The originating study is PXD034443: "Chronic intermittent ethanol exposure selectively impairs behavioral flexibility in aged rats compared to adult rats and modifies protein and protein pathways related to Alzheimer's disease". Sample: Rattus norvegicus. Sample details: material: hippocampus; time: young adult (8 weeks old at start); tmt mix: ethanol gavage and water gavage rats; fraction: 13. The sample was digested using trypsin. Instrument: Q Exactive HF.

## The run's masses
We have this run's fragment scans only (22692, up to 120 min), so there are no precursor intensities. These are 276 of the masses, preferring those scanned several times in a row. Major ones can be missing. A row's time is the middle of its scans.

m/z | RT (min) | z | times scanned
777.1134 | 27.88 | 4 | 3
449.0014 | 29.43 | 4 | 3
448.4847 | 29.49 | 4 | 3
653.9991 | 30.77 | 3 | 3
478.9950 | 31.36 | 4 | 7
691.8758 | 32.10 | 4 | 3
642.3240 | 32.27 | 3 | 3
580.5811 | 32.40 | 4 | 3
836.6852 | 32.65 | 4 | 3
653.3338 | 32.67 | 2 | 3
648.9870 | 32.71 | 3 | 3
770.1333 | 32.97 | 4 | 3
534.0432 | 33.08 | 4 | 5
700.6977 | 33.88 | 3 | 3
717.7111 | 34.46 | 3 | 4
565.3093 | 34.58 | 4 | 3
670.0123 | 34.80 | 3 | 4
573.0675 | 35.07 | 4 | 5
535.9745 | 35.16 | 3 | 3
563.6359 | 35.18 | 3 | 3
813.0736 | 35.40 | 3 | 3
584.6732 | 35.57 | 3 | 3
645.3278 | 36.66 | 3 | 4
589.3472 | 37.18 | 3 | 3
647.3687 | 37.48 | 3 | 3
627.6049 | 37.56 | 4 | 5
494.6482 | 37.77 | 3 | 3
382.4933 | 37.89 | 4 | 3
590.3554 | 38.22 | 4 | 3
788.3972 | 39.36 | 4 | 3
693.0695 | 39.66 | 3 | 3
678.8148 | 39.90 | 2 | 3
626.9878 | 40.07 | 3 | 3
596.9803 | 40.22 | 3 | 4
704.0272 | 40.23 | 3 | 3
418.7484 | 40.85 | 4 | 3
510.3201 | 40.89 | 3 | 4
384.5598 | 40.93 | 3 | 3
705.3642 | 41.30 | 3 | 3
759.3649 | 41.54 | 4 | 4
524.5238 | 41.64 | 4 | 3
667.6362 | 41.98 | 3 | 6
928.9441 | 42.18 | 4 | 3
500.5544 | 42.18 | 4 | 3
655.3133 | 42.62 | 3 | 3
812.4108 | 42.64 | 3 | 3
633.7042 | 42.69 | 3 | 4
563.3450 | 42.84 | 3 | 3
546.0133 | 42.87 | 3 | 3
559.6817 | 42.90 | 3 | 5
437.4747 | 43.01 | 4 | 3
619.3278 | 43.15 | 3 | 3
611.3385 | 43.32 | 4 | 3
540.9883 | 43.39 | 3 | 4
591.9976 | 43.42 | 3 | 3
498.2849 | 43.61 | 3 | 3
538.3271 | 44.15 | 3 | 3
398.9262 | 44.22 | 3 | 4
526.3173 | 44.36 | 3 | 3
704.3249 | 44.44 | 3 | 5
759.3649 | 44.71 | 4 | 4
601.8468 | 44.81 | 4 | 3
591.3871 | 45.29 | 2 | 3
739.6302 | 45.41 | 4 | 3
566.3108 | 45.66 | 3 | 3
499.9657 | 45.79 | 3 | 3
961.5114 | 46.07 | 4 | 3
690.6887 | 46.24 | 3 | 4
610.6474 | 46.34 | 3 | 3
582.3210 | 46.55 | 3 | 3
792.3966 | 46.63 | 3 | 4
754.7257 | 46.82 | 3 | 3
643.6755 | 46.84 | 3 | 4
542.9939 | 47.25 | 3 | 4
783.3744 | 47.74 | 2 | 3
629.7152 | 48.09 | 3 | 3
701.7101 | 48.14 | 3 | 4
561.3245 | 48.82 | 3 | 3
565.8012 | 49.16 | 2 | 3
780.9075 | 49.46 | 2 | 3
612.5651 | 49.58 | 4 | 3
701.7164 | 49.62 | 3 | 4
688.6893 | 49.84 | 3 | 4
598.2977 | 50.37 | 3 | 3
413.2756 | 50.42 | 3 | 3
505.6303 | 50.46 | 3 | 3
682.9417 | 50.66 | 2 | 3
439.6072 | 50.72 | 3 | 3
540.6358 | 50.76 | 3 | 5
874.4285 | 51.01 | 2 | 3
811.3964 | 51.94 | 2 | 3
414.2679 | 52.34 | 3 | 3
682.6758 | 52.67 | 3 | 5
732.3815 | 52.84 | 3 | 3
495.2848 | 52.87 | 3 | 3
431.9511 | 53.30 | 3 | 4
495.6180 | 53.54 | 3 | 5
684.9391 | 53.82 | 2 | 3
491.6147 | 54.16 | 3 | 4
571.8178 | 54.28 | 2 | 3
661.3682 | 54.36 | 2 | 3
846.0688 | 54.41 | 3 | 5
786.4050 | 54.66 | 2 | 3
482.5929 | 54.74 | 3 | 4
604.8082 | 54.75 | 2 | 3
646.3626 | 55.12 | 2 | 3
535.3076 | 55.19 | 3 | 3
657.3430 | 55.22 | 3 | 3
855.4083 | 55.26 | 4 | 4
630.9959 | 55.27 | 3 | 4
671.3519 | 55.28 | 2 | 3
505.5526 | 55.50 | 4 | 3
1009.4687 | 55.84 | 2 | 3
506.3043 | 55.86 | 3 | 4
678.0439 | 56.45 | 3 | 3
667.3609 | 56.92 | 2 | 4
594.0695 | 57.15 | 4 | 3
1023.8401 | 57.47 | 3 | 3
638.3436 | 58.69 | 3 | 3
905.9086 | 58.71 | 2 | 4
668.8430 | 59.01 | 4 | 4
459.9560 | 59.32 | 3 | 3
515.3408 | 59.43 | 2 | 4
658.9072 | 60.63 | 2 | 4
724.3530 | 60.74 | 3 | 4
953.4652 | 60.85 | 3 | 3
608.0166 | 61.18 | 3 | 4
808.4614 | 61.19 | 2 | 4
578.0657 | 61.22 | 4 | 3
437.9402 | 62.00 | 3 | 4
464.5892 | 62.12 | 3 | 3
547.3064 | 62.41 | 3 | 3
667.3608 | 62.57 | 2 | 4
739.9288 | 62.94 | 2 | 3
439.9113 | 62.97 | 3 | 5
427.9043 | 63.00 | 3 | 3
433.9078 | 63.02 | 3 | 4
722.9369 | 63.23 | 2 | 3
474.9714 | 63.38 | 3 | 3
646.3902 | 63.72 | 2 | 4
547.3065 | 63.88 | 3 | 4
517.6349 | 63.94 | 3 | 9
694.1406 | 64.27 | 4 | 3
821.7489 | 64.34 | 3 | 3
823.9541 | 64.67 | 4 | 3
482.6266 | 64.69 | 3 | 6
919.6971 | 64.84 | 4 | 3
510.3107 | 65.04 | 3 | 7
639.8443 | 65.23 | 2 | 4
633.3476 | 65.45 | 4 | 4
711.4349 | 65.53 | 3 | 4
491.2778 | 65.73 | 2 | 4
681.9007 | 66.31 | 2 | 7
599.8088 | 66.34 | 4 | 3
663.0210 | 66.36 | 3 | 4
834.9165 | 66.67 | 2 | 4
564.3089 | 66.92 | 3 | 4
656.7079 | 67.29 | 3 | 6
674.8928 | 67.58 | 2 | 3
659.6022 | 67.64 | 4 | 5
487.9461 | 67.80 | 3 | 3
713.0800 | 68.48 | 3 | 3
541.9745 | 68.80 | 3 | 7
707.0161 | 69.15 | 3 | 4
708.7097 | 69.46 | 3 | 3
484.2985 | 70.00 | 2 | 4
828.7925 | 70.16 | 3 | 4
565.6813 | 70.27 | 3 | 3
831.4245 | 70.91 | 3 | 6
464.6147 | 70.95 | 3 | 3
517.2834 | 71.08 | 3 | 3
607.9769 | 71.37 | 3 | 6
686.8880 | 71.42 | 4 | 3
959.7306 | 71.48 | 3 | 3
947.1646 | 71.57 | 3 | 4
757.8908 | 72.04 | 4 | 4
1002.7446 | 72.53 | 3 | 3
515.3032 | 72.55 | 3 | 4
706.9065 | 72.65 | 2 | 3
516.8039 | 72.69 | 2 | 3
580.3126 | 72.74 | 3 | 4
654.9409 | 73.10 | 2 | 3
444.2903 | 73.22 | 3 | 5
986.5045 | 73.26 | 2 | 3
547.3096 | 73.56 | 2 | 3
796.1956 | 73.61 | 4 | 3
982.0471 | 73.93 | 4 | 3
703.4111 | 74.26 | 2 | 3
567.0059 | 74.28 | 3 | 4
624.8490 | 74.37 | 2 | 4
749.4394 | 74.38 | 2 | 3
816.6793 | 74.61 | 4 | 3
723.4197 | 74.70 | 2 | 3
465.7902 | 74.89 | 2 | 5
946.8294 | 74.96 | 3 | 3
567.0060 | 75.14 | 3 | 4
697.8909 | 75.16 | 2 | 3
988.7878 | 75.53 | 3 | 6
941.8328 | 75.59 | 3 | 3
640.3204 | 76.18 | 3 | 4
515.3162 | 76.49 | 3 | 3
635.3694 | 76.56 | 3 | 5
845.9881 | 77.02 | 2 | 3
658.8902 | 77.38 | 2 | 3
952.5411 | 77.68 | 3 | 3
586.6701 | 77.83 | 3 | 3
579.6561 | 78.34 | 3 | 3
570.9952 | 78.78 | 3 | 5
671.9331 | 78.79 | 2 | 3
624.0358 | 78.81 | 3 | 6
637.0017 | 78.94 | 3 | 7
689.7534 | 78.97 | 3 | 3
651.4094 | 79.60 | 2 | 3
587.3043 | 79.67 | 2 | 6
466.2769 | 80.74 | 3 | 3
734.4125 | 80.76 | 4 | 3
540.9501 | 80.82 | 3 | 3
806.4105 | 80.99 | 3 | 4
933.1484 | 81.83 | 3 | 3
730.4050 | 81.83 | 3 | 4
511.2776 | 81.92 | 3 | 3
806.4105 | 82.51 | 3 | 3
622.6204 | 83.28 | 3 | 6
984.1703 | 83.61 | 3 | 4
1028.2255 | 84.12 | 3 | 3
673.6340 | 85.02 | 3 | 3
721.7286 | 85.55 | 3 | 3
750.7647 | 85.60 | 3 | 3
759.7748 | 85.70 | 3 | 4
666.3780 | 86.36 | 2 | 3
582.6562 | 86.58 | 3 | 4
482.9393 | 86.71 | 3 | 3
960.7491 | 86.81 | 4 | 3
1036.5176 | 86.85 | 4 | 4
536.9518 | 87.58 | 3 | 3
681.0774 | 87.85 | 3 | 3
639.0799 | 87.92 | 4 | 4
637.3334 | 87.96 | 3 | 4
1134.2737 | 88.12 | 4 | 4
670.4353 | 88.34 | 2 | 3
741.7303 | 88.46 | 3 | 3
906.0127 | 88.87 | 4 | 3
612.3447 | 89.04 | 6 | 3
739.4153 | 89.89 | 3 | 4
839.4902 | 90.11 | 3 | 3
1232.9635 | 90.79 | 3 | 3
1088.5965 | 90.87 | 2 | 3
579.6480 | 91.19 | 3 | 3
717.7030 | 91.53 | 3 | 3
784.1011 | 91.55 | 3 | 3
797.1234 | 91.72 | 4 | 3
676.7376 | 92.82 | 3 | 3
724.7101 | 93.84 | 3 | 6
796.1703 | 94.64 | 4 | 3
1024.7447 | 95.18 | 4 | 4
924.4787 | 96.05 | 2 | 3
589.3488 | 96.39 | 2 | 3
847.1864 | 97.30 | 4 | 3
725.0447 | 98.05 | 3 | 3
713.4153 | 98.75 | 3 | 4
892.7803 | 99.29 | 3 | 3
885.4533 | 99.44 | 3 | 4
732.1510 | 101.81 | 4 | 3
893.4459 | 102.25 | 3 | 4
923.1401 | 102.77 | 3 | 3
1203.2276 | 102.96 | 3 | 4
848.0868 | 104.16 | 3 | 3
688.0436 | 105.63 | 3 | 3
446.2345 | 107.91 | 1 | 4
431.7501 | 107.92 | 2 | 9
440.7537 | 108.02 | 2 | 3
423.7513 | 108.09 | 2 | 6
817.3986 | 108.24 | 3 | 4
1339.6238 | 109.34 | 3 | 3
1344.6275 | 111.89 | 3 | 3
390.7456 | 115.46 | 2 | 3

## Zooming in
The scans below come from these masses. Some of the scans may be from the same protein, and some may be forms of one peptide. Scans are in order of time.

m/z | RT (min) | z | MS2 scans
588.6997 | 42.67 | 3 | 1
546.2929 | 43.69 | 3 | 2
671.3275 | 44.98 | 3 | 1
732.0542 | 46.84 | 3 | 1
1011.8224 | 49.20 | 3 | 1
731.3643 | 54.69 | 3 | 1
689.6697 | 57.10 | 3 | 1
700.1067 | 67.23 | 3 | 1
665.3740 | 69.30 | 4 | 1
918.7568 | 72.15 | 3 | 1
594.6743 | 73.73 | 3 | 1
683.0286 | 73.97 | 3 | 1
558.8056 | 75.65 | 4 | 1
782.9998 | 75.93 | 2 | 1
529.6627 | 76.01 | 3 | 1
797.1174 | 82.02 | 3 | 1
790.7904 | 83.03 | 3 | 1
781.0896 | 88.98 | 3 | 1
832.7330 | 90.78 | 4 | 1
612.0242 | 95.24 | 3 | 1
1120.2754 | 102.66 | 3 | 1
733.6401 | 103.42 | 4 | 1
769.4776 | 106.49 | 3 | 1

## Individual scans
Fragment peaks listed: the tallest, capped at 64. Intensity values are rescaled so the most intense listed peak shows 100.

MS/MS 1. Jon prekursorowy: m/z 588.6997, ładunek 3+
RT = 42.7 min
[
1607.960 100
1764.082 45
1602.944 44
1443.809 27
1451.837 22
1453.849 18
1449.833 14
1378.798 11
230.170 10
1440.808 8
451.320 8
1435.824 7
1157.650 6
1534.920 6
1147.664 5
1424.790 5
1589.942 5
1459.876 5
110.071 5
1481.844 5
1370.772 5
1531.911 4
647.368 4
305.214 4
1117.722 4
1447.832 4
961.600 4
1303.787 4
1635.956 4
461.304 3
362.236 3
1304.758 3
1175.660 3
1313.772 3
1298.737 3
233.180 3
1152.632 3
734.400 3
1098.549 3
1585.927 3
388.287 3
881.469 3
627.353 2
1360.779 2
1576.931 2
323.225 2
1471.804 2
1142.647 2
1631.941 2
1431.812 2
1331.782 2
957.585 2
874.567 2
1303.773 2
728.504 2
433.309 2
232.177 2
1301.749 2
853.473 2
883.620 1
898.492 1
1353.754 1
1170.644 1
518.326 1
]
Peak labels: 1764.082: prec+, 451.320: y1+, 647.368: b4+, 305.214: whole tag, 1117.722: y4+, 1303.787: y6+, 461.304: b2+, 362.236: b1+, 1313.772: b7+, 734.400: b5+, 881.469: b6+, 433.309: a2+, 853.473: a6+, 883.620: y2+, 518.326: b3+
Ranking: {"(+304.21)-GVGESFK(+304.21)K(+304.21)": 0.90}
Source protein: Hypoxia up-regulated protein 1 (Hyou1, Q63617)

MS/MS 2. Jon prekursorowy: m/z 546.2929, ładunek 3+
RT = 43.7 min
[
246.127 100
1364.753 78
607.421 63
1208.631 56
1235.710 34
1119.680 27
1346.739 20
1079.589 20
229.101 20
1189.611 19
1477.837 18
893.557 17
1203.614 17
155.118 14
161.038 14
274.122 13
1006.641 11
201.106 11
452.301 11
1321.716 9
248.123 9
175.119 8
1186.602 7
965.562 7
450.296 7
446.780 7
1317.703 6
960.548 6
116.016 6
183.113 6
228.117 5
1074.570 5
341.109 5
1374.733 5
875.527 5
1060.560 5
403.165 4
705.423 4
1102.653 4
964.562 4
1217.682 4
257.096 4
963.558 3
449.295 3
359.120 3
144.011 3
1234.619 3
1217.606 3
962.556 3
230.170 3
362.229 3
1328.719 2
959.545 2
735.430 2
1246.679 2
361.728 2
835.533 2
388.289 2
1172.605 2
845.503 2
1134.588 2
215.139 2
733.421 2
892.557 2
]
Peak labels: 246.127: a2+, 607.421: y2+, 1119.680: y7+, 274.122: b2+, 175.119: y1+, 446.780: y5++, 341.109: internal EDN-H2O, 875.527: y5-NH3+, 403.165: b3+, 705.423: y3-NH3+, 1102.653: y7-NH3+, 1217.682: y8-NH3+, 359.120: internal EDN, 361.728: y3++, 835.533: y4+, 892.557: y5+
Ranking: {"C(+57.02)LEDNLGIDK(+304.21)R": 0.99}
Source protein: Excitatory amino acid transporter 2 (Slc1a2, P31596)

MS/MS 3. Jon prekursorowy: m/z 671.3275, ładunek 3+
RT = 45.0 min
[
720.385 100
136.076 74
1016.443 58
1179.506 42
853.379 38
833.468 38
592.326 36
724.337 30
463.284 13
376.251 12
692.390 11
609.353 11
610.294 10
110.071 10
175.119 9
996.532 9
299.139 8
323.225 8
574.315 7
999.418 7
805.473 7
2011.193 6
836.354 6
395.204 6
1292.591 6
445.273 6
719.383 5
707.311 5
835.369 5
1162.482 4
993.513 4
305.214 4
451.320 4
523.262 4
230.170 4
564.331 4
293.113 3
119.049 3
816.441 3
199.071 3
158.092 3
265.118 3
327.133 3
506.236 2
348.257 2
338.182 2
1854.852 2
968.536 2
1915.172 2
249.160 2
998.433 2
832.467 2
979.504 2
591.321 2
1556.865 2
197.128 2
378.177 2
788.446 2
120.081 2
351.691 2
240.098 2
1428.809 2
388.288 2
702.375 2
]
Peak labels: 720.385: b4+, 136.076: Y immonium, 1016.443: y8+, 1179.506: y9+, 853.379: y7+, 833.468: b5+, 592.326: b3+, 724.337: y6+, 463.284: b2+, 376.251: b1+, 692.390: a4+, 610.294: y5+, 175.119: y1+, 996.532: b6+, 299.139: internal YY-CO, 574.315: b3-H2O+, 999.418: y8-NH3+, 805.473: a5+, 836.354: y7-NH3+, 395.204: y3+, 1292.591: y10+, 445.273: b2-H2O+, 707.311: y6-NH3+, 835.369: y7-H2O+, 1162.482: y9-NH3+, 305.214: whole tag, 523.262: y4+, 564.331: a3+, 293.113: internal YE, 816.441: b5-NH3+, 158.092: y1-NH3+, 265.118: internal YE-CO, 327.133: internal YY, 506.236: y4-NH3+, 348.257: a1+, 338.182: y2+, 968.536: a6+, 998.433: y8-H2O+, 979.504: b6-NH3+, 378.177: y3-NH3+, 702.375: b4-H2O+
Ranking: {"(+304.21)-ASEQIYYENSQGYR": 0.99}
Source protein: Anthrax toxin receptor 1 (Antxr1, Q0PMD2)

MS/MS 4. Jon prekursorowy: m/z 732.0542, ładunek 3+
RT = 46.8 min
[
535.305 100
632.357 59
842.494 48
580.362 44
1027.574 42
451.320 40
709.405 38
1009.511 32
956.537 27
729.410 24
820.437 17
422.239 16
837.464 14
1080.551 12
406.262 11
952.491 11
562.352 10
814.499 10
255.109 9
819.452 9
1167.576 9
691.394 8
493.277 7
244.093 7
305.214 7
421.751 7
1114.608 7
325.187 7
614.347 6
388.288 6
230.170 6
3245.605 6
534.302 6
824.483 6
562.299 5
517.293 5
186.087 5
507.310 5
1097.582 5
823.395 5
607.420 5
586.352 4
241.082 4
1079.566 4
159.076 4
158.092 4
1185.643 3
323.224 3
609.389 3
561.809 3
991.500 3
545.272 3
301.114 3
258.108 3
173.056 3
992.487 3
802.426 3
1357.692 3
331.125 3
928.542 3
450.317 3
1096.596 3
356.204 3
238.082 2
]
Peak labels: 535.305: b2+, 632.357: b3+, 842.494: b5+, 580.362: y2+, 1027.574: b7+, 451.320: y1+, 709.405: y3+, 1009.511: y6+, 956.537: b6+, 729.410: b4+, 820.437: y4-NH3+, 422.239: internal PPLN, 837.464: y4+, 1080.551: y7+, 406.262: b1+, 952.491: y5+, 562.352: y2-H2O+, 814.499: a5+, 819.452: y4-H2O+, 1167.576: y8+, 691.394: y3-H2O+, 493.277: internal PPLNA, 244.093: internal DQ, 305.214: whole tag, 1114.608: b8+, 325.187: internal PLN, 614.347: b3-H2O+, 824.483: b5-H2O+, 517.293: b2-H2O+, 186.087: internal NA, 507.310: a2+, 1097.582: b8-NH3+, 159.076: internal AS, 158.092: internal NA-CO, 1185.643: b9+, 991.500: y6-H2O+, 301.114: internal GDQ, 258.108: internal QE, 173.056: internal GD, 992.487: y6-NH3+, 1357.692: b11+, 331.125: internal SAGD, 928.542: a6+, 1096.596: b8-H2O+
Ranking: {"(+304.21)-TEPPLNASAGDQEEK(+304.21)": 0.99}
Source protein: Hypoxia up-regulated protein 1 (Hyou1, Q63617)

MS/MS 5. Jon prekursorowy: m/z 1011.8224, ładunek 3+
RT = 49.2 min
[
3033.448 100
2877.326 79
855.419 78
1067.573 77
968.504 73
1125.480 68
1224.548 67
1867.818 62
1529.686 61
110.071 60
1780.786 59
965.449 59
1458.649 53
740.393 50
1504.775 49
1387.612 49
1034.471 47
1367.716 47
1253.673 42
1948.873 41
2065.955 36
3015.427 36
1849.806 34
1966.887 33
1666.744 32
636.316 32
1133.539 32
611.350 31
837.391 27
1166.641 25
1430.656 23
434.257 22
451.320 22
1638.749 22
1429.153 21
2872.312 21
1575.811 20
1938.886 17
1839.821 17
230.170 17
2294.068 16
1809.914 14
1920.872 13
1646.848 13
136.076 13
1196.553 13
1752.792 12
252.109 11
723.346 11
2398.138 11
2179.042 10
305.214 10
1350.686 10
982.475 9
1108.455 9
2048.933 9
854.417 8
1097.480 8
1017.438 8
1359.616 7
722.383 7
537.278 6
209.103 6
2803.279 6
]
Peak labels: 3033.448: prec+, 855.419: y4+, 1067.573: y6+, 968.504: y5+, 1125.480: b7+, 1224.548: b8+, 1867.818: b14+, 1529.686: b11+, 110.071: H immonium, 1780.786: b13+, 965.449: b6+, 1458.649: b10+, 740.393: y3+, 1504.775: y10+, 1387.612: b9+, 1367.716: y9+, 1253.673: y8+, 1948.873: b15-H2O+, 2065.955: b16+, 1849.806: b14-H2O+, 1966.887: b15+, 1666.744: b12+, 636.316: b3+, 611.350: y2+, 837.391: b5+, 1166.641: y7+, 1430.656: a10+, 434.257: b1+, 451.320: y1+, 1638.749: a12+, 1575.811: y11+, 1938.886: a15+, 1839.821: a14+, 2294.068: b18+, 1809.914: y13+, 1646.848: y12+, 136.076: Y immonium, 1196.553: a8+, 1752.792: a13+, 252.109: internal HN, 723.346: b4+, 2398.138: y18+, 2179.042: b17+, 305.214: whole tag, 1350.686: y9-NH3+, 1108.455: b7-NH3+, 2048.933: b16-NH3+, 1097.480: a7+, 1359.616: a9+, 722.383: y3-H2O+, 209.103: internal AH
Ranking: {"(+304.21)-ESN(+0.98)SNQC(+57.02)VYAAHNSVVIDEC(+57.02)K(+304.21)": 0.95}
Source protein: Excitatory amino acid transporter 2 (Slc1a2, P31596)

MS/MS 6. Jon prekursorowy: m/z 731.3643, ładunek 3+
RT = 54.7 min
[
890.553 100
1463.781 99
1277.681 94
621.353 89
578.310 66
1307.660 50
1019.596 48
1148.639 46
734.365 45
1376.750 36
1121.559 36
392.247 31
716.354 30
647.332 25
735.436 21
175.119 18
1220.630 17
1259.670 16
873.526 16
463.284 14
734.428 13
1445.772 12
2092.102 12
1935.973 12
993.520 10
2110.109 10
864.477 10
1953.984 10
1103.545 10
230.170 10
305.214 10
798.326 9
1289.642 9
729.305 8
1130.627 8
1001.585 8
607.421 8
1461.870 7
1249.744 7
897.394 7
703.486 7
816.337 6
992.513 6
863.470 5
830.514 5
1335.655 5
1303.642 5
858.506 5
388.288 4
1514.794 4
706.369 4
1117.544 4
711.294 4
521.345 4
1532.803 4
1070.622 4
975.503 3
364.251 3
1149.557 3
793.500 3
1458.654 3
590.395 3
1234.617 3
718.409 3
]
Peak labels: 890.553: y4+, 1463.781: y9+, 1277.681: y7+, 578.310: b3+, 1019.596: y5+, 1148.639: y6+, 1376.750: y8+, 392.247: b1+, 175.119: y1+, 1259.670: y7-H2O+, 873.526: y4-NH3+, 463.284: b2+, 1445.772: y9-H2O+, 305.214: whole tag, 798.326: b5-H2O+, 729.305: b4+, 1130.627: y6-H2O+, 1001.585: y5-H2O+, 607.421: y2+, 897.394: b6-H2O+, 816.337: b5+, 711.294: b4-H2O+, 364.251: a1+, 793.500: y3+, 590.395: y2-NH3+
Ranking: {"(+304.21)-SADC(+47.98)SVEEEPWK(+304.21)R": 0.90}
Source protein: Excitatory amino acid transporter 2 (Slc1a2, P31596)

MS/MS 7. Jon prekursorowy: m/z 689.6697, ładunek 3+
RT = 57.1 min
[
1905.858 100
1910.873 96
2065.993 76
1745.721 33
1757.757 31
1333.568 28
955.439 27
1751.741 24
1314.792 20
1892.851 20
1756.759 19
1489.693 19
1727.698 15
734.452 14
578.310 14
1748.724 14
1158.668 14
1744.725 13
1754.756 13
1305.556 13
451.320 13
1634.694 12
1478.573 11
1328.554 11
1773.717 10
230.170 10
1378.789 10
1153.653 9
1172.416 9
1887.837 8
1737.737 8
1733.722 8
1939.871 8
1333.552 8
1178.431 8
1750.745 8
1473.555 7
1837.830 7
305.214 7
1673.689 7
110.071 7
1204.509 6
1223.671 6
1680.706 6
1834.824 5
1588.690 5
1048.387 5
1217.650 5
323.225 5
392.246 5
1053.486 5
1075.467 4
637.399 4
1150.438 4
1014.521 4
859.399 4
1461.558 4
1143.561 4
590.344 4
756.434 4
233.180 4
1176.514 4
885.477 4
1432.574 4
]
Peak labels: 1489.693: y9+, 734.452: y3+, 578.310: b3+, 1305.556: a9+, 451.320: y1+, 1333.552: b9+, 305.214: whole tag, 1204.509: b8+, 392.246: b1+, 1053.486: b7+, 637.399: y2+, 1014.521: y5+, 1143.561: y6+, 1176.514: a8+
Ranking: {"(+304.21)-SADC(+57.02)SVEEEPWK(+304.21) and a sodium ion in place of a proton (+21.982 Da), position not fixed by the fragments": 0.40}
Source protein: Excitatory amino acid transporter 2 (Slc1a2, P31596), if the peptide is right

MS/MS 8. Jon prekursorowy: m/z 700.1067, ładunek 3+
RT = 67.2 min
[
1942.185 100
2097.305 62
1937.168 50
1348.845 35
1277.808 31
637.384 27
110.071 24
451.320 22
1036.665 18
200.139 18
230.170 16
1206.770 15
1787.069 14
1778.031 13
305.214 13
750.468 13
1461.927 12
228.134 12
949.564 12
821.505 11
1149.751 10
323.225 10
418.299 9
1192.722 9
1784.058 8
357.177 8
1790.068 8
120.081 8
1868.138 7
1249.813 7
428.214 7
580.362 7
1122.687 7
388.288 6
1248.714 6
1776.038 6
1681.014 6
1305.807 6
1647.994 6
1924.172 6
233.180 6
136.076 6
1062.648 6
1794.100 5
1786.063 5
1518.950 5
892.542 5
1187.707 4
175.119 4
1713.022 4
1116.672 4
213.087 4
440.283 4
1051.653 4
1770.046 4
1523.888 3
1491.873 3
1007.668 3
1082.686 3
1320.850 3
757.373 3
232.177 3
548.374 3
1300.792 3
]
Peak labels: 1348.845: b8+, 1277.808: b7+, 637.384: y3+, 451.320: y1+, 1036.665: b4+, 1206.770: b6+, 305.214: whole tag, 750.468: y4+, 1461.927: b9+, 949.564: y7+, 821.505: y5+, 1149.751: b5+, 418.299: b1+, 357.177: internal GELG, 1249.813: a7+, 580.362: y2+, 1248.714: y10+, 1681.014: y11+, 1647.994: b11+, 1062.648: y8+, 1518.950: b10+, 892.542: y6+, 1320.850: a8+
Ranking: {"(+304.21)-LK(+304.21)GELGAALGEK(+304.21)": 0.99}
Source protein: A-kinase anchoring protein 9 (Akap9, A0A0G2K548)

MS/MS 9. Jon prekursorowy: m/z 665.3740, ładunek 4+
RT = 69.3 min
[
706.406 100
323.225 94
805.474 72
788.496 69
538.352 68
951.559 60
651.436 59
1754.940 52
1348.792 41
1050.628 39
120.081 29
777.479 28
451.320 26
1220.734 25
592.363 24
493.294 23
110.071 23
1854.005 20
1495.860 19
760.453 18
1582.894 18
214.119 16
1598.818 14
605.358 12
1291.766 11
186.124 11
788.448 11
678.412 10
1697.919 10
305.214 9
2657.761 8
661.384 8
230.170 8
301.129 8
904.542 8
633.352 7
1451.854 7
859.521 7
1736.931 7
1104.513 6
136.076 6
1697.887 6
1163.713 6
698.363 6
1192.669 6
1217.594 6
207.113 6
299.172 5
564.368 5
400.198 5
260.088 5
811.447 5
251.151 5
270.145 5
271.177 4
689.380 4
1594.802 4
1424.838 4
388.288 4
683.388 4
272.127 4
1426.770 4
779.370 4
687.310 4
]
Peak labels: 706.406: b4+, 805.474: b5+, 788.496: y4+, 538.352: y2+, 951.559: y5+, 651.436: y3+, 1754.940: y14+, 1348.792: y10+, 1050.628: y6+, 120.081: F immonium, 777.479: a5+, 451.320: y1+, 1220.734: y8+, 592.363: b3+, 493.294: b2+, 110.071: H immonium, 1854.005: y15+, 1495.860: y11+, 1582.894: y12+, 214.119: internal VN, 1291.766: y9+, 186.124: internal VN-CO, 788.448: b5-NH3+, 678.412: a4+, 1697.919: y13+, 305.214: whole tag, 301.129: internal YH, 904.542: b6+, 1736.931: y14-H2O+, 136.076: Y immonium, 1163.713: y7+, 299.172: internal GAGI, 564.368: a3+, 400.198: internal VYH, 260.088: internal GDS, 251.151: internal HL, 689.380: b4-NH3+, 272.127: internal VGD
Ranking: {"(+304.21)-TSVNVVGDSFGAGIVYHLSK(+304.21)": 0.99}
Source protein: Excitatory amino acid transporter 2 (Slc1a2, P31596)

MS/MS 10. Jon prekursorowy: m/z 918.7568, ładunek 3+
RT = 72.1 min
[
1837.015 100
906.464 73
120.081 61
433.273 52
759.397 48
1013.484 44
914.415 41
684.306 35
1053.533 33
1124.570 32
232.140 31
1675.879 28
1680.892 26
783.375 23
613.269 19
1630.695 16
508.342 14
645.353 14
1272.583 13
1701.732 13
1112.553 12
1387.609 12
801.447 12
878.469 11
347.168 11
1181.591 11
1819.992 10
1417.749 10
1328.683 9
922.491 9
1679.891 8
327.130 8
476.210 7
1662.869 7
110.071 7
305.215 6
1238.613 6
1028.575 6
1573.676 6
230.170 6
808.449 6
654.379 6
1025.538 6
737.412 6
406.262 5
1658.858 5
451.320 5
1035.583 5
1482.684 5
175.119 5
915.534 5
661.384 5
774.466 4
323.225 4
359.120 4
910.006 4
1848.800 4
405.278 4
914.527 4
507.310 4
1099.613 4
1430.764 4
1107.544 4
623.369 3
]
Peak labels: 906.464: b5+, 120.081: F immonium, 433.273: b1+, 759.397: b4+, 1013.484: y9+, 914.415: y8+, 684.306: y6+, 1053.533: b6+, 1124.570: b7+, 232.140: y2+, 783.375: y7+, 613.269: y5+, 1630.695: y15+, 645.353: b3+, 1272.583: y11+, 1701.732: y16+, 1112.553: y10+, 1387.609: y12+, 878.469: a5+, 347.168: y3+, 1181.591: b8+, 327.130: internal PDN, 476.210: y4+, 110.071: H immonium, 305.215: whole tag, 1238.613: b9+, 1573.676: y14+, 1025.538: a6+, 1482.684: b11+, 175.119: y1+, 359.120: internal GGED, 1848.800: y17+, 405.278: a1+, 1107.544: b7-NH3+
Ranking: {"(+304.21)-QPDNFFAGGEDC(+57.02)VVMVAHEN(+0.98)GR": 0.99}
Source protein: Neurocan core protein (Ncan, P55067)

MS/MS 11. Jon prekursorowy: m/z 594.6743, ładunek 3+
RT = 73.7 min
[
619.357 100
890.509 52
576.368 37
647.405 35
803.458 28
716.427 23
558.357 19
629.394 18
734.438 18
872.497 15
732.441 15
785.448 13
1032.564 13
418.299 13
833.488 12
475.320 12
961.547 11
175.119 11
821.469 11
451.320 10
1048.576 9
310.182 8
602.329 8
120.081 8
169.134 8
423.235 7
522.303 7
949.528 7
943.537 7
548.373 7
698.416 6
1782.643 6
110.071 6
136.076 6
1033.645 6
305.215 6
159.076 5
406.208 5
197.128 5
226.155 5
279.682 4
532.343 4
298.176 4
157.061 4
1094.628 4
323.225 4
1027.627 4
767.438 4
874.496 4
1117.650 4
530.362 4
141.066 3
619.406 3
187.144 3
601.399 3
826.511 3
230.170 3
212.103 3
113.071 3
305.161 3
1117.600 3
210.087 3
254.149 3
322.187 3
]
Peak labels: 619.357: y5+, 890.509: y8+, 576.368: b3+, 647.405: b4+, 803.458: b6-H2O+, 716.427: b5-H2O+, 558.357: b3-H2O+, 629.394: b4-H2O+, 734.438: b5+, 872.497: y8-H2O+, 732.441: y6+, 1032.564: b9-H2O+, 418.299: b1+, 833.488: y7+, 475.320: b2+, 961.547: y9+, 175.119: y1+, 821.469: b6+, 1048.576: y10+, 310.182: y5++, 602.329: y5-NH3+, 120.081: F immonium, 169.134: internal PV-CO, 423.235: y3+, 522.303: y4+, 949.528: b8+, 943.537: y9-H2O+, 548.373: a3+, 305.215: whole tag, 159.076: internal GT, 406.208: y3-NH3+, 197.128: internal PV, 298.176: internal PVT, 874.496: b7-H2O+, 141.066: internal GT-H2O, 619.406: a4+, 305.161: y2-NH3+, 1117.600: y11-H2O+, 322.187: y2+
Ranking: {"(+304.21)-LGTASSAGTLPVTFR": 0.99}
Source protein: Excitatory amino acid transporter 2 (Slc1a2, P31596)

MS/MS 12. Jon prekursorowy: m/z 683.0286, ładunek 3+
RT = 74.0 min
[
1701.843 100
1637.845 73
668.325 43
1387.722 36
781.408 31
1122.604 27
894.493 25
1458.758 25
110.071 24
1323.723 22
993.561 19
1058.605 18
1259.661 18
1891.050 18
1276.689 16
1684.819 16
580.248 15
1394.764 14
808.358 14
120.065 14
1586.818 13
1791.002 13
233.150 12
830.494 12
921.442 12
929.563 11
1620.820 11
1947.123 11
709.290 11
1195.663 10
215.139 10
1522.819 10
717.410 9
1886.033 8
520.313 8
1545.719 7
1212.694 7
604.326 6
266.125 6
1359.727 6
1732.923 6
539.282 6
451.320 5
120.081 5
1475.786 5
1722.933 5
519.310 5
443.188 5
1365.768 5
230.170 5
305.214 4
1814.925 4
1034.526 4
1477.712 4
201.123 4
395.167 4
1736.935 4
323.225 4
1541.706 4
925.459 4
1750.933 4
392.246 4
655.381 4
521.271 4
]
Peak labels: 1701.843: b12+, 1637.845: b12-CH4SO+, 668.325: b3+, 1387.722: b9+, 781.408: b4+, 1122.604: b7+, 894.493: b5+, 1458.758: b10+, 110.071: H immonium, 1323.723: b9-CH4SO+, 993.561: b6+, 1058.605: b7-CH4SO+, 1259.661: b8+, 1684.819: b12-NH3+, 1394.764: b10-CH4SO+, 120.065: y1+, 1586.818: b11+, 233.150: y2+, 830.494: b5-CH4SO+, 929.563: b6-CH4SO+, 1195.663: b8-CH4SO+, 215.139: y2-H2O+, 1522.819: b11-CH4SO+, 717.410: b4-CH4SO+, 604.326: b3-CH4SO+, 266.125: internal HQ, 1359.727: a9+, 539.282: b2+, 443.188: internal QAQD, 305.214: whole tag, 1814.925: b13+, 395.167: internal EHQ, 1750.933: b13-CH4SO+, 392.246: b1+, 521.271: b2-H2O+
Ranking: {"(+304.21)-SM(+15.99)ELLVEHQAQDILT": 0.99}
Source protein: 26S proteasome non-ATPase regulatory subunit 13 (Psmd13, B0BN93)

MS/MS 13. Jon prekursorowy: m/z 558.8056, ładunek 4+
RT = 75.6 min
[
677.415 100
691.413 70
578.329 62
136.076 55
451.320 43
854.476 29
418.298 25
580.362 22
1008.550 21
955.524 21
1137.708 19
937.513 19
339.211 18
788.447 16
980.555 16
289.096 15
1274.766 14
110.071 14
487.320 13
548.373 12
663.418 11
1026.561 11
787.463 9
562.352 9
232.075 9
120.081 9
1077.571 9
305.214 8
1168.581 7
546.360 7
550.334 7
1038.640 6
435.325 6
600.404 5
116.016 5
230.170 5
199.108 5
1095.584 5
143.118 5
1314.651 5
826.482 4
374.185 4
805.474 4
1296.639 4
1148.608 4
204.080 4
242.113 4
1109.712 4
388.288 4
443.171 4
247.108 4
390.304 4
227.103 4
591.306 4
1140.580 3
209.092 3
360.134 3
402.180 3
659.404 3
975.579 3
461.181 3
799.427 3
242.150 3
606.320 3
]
Peak labels: 677.415: y3+, 691.413: b3+, 578.329: b2+, 136.076: Y immonium, 451.320: y1+, 854.476: b4+, 418.298: b1+, 580.362: y2+, 1008.550: b6-H2O+, 955.524: b5+, 937.513: b5-H2O+, 339.211: y3++, 788.447: y4-NH3+, 289.096: internal C(+57.02)AG, 663.418: a3+, 1026.561: b6+, 787.463: y4-H2O+, 562.352: y2-H2O+, 232.075: internal AC(+57.02), 305.214: whole tag, 1168.581: b7-H2O+, 550.334: a2+, 199.108: internal PE-CO, 1314.651: b9+, 826.482: a4+, 805.474: y4+, 1296.639: b9-H2O+, 204.080: internal AC(+57.02)-CO, 390.304: a1+, 227.103: internal PE, 209.092: internal PE-H2O, 360.134: internal AC(+57.02)AG, 402.180: internal C(+57.02)AGI, 659.404: y3-H2O+, 975.579: y6+, 242.150: internal IQ
Ranking: {"(+304.21)-LC(+57.02)LYTAC(+57.02)AGIQPEK(+304.21)": 0.99}
Source protein: Malic enzyme (Me2, A0A0G2K502)

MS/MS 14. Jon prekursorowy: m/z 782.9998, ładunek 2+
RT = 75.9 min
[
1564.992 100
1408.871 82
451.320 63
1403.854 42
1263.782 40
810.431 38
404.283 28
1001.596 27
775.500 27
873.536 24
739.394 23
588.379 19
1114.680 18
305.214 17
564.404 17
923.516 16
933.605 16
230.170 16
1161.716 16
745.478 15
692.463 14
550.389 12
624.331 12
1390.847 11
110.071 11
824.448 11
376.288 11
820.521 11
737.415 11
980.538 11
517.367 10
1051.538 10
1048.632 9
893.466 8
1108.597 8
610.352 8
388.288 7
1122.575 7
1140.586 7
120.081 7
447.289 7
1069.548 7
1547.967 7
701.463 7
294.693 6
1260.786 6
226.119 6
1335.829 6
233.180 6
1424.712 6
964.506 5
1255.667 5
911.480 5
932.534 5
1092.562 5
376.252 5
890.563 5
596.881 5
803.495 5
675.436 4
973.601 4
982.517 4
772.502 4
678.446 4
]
Peak labels: 1564.992: prec+, 451.320: y1+, 404.283: b1+, 1001.596: b6+, 873.536: b5+, 1114.680: b7+, 305.214: whole tag, 564.404: y2+, 933.605: y5+, 1161.716: y7+, 745.478: b4+, 692.463: y3+, 376.288: a1+, 820.521: y4+, 517.367: b2+, 1048.632: y6+, 803.495: y4-NH3+, 675.436: y3-NH3+, 973.601: a6+
Ranking: {"(+304.21)-VLDLQQIK(+304.21)": 0.99}
Source protein: 26S proteasome non-ATPase regulatory subunit 13 (Psmd13, B0BN93)

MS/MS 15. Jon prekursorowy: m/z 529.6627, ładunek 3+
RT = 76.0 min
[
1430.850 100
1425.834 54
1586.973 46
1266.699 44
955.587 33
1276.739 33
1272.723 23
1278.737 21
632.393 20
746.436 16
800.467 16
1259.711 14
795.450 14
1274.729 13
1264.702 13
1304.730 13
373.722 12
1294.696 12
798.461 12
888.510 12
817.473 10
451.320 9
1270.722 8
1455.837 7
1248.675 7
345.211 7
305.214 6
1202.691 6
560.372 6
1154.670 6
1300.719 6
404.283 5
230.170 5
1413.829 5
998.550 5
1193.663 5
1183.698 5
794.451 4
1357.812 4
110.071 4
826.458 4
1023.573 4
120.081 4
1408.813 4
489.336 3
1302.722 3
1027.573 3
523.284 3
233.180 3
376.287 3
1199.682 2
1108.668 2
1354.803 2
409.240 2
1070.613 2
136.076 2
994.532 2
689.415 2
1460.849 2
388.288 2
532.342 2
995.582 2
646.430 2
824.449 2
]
Peak labels: no assignments
Ranking: no peptide assigned

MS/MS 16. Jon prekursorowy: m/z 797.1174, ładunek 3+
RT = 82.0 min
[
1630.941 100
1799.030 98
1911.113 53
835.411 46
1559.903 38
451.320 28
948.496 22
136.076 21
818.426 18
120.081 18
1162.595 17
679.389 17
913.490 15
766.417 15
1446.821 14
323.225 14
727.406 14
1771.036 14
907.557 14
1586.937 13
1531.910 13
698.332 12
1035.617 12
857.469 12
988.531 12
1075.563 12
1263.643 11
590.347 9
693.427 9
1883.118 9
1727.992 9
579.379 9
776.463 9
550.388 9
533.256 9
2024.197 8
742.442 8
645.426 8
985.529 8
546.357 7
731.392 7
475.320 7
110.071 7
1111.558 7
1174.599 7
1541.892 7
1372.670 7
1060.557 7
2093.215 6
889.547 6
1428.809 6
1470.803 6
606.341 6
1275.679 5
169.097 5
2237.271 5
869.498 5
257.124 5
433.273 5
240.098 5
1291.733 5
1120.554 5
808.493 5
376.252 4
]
Peak labels: 451.320: y1+, 136.076: Y immonium, 120.081: F immonium, 913.490: y12-H2O++, 907.557: b5+, 1035.617: b6+, 857.469: y4+, 693.427: b3+, 579.379: y2+, 776.463: b4-H2O+, 742.442: y3+, 985.529: y5+, 546.357: b2+, 889.547: b5-H2O+, 433.273: b1+, 1291.733: b8+
Ranking: {"(+304.21)-QIFTLQQQLQDYQK(+304.21)": 0.99}
Source protein: A-kinase anchoring protein 9 (Akap9, A0A0G2K548)

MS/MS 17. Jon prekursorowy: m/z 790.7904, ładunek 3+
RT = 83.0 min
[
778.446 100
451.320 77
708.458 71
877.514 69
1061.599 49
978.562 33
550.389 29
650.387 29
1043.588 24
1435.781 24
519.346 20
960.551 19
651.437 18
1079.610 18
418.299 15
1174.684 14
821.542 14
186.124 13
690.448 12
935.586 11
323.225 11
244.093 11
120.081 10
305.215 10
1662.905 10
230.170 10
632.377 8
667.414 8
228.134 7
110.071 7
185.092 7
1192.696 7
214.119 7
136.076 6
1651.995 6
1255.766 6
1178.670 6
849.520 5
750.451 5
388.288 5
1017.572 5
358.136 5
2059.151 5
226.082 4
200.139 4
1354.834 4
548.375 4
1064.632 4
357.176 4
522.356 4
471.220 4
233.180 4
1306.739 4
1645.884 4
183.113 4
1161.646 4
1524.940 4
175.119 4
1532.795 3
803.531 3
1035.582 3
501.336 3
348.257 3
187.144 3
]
Peak labels: 778.446: b4+, 451.320: y1+, 708.458: y4+, 877.514: b5+, 1061.599: b7-H2O+, 978.562: b6+, 550.389: y2+, 650.387: b3+, 1435.781: b10+, 519.346: b2+, 960.551: b6-H2O+, 651.437: y3+, 1079.610: b7+, 418.299: b1+, 1174.684: b8-H2O+, 821.542: y5+, 690.448: y4-H2O+, 935.586: y6+, 244.093: internal NE, 305.215: whole tag, 1662.905: b12+, 632.377: b3-H2O+, 228.134: internal QV, 1192.696: b8+, 1178.670: y8+, 849.520: a5+, 750.451: a4+, 358.136: internal NEN, 226.082: internal NE-H2O, 200.139: internal QV-CO, 1064.632: y7+, 357.176: internal LNE, 471.220: internal LNEN, 1306.739: b9+, 1645.884: b12-NH3+, 1161.646: y8-NH3+, 1532.795: b11-NH3+, 803.531: y5-H2O+, 501.336: b2-H2O+
Ranking: {"(+304.21)-LTMQVTTLNENLGTVK(+304.21)": 0.99}
Source protein: Early endosome antigen 1 (Eea1, A0A8I6AIN6)

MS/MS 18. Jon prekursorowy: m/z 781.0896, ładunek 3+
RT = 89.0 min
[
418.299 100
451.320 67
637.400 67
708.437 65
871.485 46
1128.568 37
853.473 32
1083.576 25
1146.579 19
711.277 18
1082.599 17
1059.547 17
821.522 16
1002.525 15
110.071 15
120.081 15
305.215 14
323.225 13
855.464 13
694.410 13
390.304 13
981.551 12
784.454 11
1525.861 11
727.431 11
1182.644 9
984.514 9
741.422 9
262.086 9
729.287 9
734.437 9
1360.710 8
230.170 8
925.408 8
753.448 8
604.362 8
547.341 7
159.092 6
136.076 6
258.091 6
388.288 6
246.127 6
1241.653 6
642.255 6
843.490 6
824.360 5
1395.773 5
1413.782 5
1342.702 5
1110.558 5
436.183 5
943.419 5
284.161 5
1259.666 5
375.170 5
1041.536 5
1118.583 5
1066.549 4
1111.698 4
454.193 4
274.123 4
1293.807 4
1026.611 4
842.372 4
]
Peak labels: 418.299: b1+, 451.320: y1+, 637.400: y2+, 708.437: y3+, 871.485: b6+, 1128.568: b9-H2O+, 853.473: b6-H2O+, 1146.579: b9+, 1082.599: y6+, 1059.547: b8+, 821.522: y4+, 1002.525: b7+, 305.215: whole tag, 390.304: a1+, 981.551: y5+, 784.454: b5+, 727.431: b4+, 984.514: b7-H2O+, 262.086: internal TC(+57.02), 1360.710: b11+, 159.092: W immonium, 246.127: internal C(+57.02)I-CO, 1241.653: b10-H2O+, 843.490: a6+, 1342.702: b11-H2O+, 1259.666: b10+, 375.170: internal ITC(+57.02), 1041.536: b8-H2O+, 1118.583: a9+, 454.193: internal PPDGS, 274.123: internal C(+57.02)I
Ranking: {"(+304.21)-IPPDGSMGSITC(+57.02)IAWK(+304.21)": 0.99}
Source protein: WD repeat domain 11 (Wdr11, A0A8I6ACB1)

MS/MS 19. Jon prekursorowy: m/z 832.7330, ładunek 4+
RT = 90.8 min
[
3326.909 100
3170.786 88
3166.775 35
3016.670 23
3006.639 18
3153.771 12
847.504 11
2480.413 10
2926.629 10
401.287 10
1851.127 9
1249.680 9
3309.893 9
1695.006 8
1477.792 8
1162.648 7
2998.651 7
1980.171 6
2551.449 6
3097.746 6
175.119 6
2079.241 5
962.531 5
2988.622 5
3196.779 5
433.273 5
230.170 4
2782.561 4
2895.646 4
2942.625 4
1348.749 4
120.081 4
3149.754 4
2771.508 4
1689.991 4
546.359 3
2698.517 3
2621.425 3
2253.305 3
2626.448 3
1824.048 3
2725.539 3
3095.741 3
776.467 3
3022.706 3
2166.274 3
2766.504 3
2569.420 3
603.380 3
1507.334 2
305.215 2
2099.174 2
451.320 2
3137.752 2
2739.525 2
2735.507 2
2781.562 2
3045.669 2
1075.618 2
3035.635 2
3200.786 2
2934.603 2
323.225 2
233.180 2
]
Peak labels: 847.504: y7+, 401.287: y3+, 1851.127: b9+, 1249.680: y11+, 1477.792: y13+, 1162.648: y10+, 1980.171: b10+, 175.119: y1+, 2079.241: b11+, 962.531: y8+, 433.273: b1+, 2782.561: y20+, 2895.646: y21+, 1348.749: y12+, 120.081: F immonium, 546.359: b2+, 2253.305: b13+, 2725.539: y19+, 776.467: y6+, 3022.706: b20-H2O+, 2166.274: b12+, 603.380: b3+, 305.215: whole tag, 1075.618: y9+
Ranking: {"(+304.21)-QLGPGK(+304.21)K(+304.21)NDEVSSLDAFLDLIR": 0.99}
Source protein: Excitatory amino acid transporter 2 (Slc1a2, P31596)

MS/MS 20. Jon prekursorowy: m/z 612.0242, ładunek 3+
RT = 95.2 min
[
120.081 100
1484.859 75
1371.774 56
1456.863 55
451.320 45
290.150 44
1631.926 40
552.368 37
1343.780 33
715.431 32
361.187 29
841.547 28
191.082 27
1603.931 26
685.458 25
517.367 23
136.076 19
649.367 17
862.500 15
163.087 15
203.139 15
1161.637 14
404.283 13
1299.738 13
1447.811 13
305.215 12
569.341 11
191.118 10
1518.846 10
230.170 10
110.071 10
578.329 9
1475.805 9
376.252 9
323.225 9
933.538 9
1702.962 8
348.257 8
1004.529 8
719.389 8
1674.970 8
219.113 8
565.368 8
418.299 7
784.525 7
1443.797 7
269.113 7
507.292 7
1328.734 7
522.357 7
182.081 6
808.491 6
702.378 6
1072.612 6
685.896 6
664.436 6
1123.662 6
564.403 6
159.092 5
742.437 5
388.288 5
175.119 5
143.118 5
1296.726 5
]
Peak labels: 120.081: F immonium, 1484.859: b11+, 1371.774: b10+, 1456.863: a11+, 1631.926: b12+, 1343.780: a10+, 1603.931: a12+, 649.367: b4+, 203.139: y2+, 1161.637: b8+, 305.215: whole tag, 578.329: b3+, 376.252: b1+, 1702.962: b13+, 348.257: a1+, 1674.970: a13+, 507.292: b2+, 1072.612: y9+
Ranking: {"(+304.21)-AMAAINERPIIFAL": 0.99}
Source protein: Malic enzyme (Me2, A0A0G2K502)

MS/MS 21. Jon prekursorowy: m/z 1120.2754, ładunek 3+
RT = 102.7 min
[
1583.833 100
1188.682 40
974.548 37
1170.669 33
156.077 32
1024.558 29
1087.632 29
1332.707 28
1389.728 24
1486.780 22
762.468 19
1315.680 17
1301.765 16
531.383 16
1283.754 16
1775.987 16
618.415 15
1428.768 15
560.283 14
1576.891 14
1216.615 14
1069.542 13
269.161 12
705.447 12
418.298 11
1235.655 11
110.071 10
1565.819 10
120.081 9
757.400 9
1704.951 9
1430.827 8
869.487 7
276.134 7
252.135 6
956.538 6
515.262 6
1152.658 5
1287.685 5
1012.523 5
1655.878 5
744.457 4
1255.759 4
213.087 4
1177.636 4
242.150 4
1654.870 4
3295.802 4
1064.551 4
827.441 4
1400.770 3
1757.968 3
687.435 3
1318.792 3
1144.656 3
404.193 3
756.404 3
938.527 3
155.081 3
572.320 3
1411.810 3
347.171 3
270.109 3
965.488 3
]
Peak labels: 1583.833: y16+, 1188.682: b9+, 974.548: b7+, 1170.669: b9-H2O+, 156.077: y1+, 1024.558: y10+, 1087.632: b8+, 1332.707: y13+, 1389.728: y14+, 1486.780: y15+, 762.468: b5+, 1315.680: y13-NH3+, 1301.765: b10+, 531.383: b2+, 1283.754: b10-H2O+, 1775.987: b14+, 618.415: b3+, 560.283: internal PPGPPN, 1576.891: b12+, 269.161: y2+, 705.447: b4+, 418.298: b1+, 1235.655: y12+, 110.071: H immonium, 120.081: F immonium, 757.400: y7+, 1704.951: b13+, 276.134: internal QF, 252.135: internal PPG, 956.538: b7-H2O+, 1655.878: y17+ iso1, 744.457: b5-H2O+, 213.087: internal PD, 242.150: internal LQ, 1654.870: y17+, 1757.968: b14-H2O+, 687.435: b4-H2O+, 404.193: internal QFQ, 155.081: internal GP, 572.320: y5+, 1411.810: b11-H2O+, 347.171: internal FQA, 270.109: internal GPD
Ranking: {"(+304.21)-LLSSGPDLTLQFQAPPGPPNPGLGQGFVLH": 0.99}
Source protein: Seizure 6-like protein 2 (Sez6l2, A6I9J3)

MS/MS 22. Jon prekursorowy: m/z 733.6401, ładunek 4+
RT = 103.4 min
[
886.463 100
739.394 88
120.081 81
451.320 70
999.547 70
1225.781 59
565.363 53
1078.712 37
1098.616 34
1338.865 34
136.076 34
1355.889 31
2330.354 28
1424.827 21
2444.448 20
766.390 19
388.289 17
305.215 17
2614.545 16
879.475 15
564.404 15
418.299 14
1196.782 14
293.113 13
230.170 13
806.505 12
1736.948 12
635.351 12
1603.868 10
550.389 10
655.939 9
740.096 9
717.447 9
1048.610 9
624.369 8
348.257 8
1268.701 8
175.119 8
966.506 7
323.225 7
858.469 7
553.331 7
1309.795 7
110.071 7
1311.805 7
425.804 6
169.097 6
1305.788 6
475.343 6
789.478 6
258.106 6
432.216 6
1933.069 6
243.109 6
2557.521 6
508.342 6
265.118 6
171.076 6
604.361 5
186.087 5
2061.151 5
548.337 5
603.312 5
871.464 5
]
Peak labels: 886.463: b5+, 739.394: b4+, 120.081: F immonium, 451.320: y1+, 999.547: b6+, 565.363: y2+, 1098.616: b7+, 136.076: Y immonium, 305.215: whole tag, 293.113: internal YE, 806.505: y4+, 1048.610: y7+, 624.369: b3+, 858.469: a5+, 553.331: b2+, 789.478: y4-NH3+, 243.109: internal GGQ, 265.118: internal YE-CO, 186.087: internal GQ, 548.337: y2-NH3+
Ranking: {"(+304.21)-TFADFLVYEFSTSAGGQQLNK(+304.21)": 0.99}
Source protein: Mediator of RNA polymerase II transcription subunit 23 (Med23, Q5EB59)

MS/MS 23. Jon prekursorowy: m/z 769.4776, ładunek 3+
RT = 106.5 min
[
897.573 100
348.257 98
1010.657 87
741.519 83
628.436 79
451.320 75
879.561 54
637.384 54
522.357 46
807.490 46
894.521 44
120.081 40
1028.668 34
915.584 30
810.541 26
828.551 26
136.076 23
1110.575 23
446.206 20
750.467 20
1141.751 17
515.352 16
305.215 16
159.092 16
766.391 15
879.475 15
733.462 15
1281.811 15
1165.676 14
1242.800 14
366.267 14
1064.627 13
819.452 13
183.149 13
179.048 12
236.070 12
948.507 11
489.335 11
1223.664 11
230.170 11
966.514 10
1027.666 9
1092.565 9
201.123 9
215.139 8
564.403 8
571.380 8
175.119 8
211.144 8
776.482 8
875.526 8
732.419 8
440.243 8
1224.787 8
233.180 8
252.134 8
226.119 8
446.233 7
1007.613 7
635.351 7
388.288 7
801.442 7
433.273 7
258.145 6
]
Peak labels: 897.573: b6-H2O+, 1010.657: b7-H2O+, 741.519: b4+, 628.436: b3+, 451.320: y1+, 637.384: y3+, 522.357: y2+, 807.490: y5+, 894.521: y6+, 1028.668: b7+, 915.584: b6+, 810.541: b5-H2O+, 828.551: b5+, 750.467: y4+, 1141.751: b8+, 515.352: b2+, 305.215: whole tag, 1281.811: b10-H2O+, 1165.676: y9+, 1242.800: b9+, 1064.627: y8+, 201.123: internal IS, 215.139: internal IT, 1224.787: b9-H2O+, 1007.613: y7+, 258.145: internal GLS
Ranking: {"(+304.21)-PLIISSLITGLSGLDAK(+304.21)": 0.99}
Source protein: Excitatory amino acid transporter 2 (Slc1a2, P31596)

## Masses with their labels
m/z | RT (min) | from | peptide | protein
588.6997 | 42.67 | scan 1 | (+304.21)-GVGESFK(+304.21)K(+304.21) | Hyou1
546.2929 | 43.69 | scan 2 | C(+57.02)LEDNLGIDK(+304.21)R | Slc1a2
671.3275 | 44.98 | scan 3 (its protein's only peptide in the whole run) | (+304.21)-ASEQIYYENSQGYR | Antxr1 (rests on one peptide)
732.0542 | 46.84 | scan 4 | (+304.21)-TEPPLNASAGDQEEK(+304.21) | Hyou1
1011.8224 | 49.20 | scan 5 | (+304.21)-ESN(+0.98)SNQC(+57.02)VYAAHNSVVIDEC(+57.02)K(+304.21) | Slc1a2
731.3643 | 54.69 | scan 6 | (+304.21)-SADC(+47.98)SVEEEPWK(+304.21)R | Slc1a2
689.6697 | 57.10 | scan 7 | (+304.21)-SADC(+57.02)SVEEEPWK(+304.21) and a sodium ion in place of a proton (+21.982 Da), position not fixed by the fragments (only a guess) | Slc1a2, if the peptide is right
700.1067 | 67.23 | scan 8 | (+304.21)-LK(+304.21)GELGAALGEK(+304.21) | Akap9
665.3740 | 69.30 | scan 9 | (+304.21)-TSVNVVGDSFGAGIVYHLSK(+304.21) | Slc1a2
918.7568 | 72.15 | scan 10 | (+304.21)-QPDNFFAGGEDC(+57.02)VVMVAHEN(+0.98)GR | Ncan
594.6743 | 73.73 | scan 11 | (+304.21)-LGTASSAGTLPVTFR | Slc1a2
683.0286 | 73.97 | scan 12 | (+304.21)-SM(+15.99)ELLVEHQAQDILT | Psmd13
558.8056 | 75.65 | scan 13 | (+304.21)-LC(+57.02)LYTAC(+57.02)AGIQPEK(+304.21) | Me2
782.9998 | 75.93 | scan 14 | (+304.21)-VLDLQQIK(+304.21) | Psmd13
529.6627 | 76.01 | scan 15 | unassigned | -
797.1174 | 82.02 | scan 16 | (+304.21)-QIFTLQQQLQDYQK(+304.21) | Akap9
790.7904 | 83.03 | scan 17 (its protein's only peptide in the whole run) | (+304.21)-LTMQVTTLNENLGTVK(+304.21) | Eea1 (rests on one peptide)
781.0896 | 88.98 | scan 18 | (+304.21)-IPPDGSMGSITC(+57.02)IAWK(+304.21) | Wdr11
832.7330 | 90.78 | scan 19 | (+304.21)-QLGPGK(+304.21)K(+304.21)NDEVSSLDAFLDLIR | Slc1a2
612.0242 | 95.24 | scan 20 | (+304.21)-AMAAINERPIIFAL | Me2
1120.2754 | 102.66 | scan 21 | (+304.21)-LLSSGPDLTLQFQAPPGPPNPGLGQGFVLH | Sez6l2
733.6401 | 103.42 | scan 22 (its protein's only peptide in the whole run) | (+304.21)-TFADFLVYEFSTSAGGQQLNK(+304.21) | Med23 (rests on one peptide)
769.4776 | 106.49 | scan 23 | (+304.21)-PLIISSLITGLSGLDAK(+304.21) | Slc1a2

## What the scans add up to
- Scans 1 and 4: 2 peptides of Hypoxia up-regulated protein 1 (Hyou1, Q63617). These scans cover residues 523-530 and 926-940 of its 999 residues.
- Scans 2, 5, 6, 9, 11, 19 and 23: 7 peptides of Excitatory amino acid transporter 2 (Slc1a2, P31596). These scans cover residues 95-111, 152-173, 358-383, 478-497, 530-550 and 559-571 of its 573 residues. Scan 7 may belong here too.
- Scans 8 and 16: 2 peptides of A-kinase anchoring protein 9 (Akap9, A0A0G2K548). These scans cover residues 256-269 and 492-503 of its 3847 residues.
- Scans 12 and 14: 2 peptides of 26S proteasome non-ATPase regulatory subunit 13 (Psmd13, B0BN93). These scans cover residues 340-347 and 362-376 of its 376 residues.
- Scans 13 and 20: 2 peptides of Malic enzyme (Me2, A0A0G2K502). These scans cover residues 198-211 and 420-433 of its 598 residues.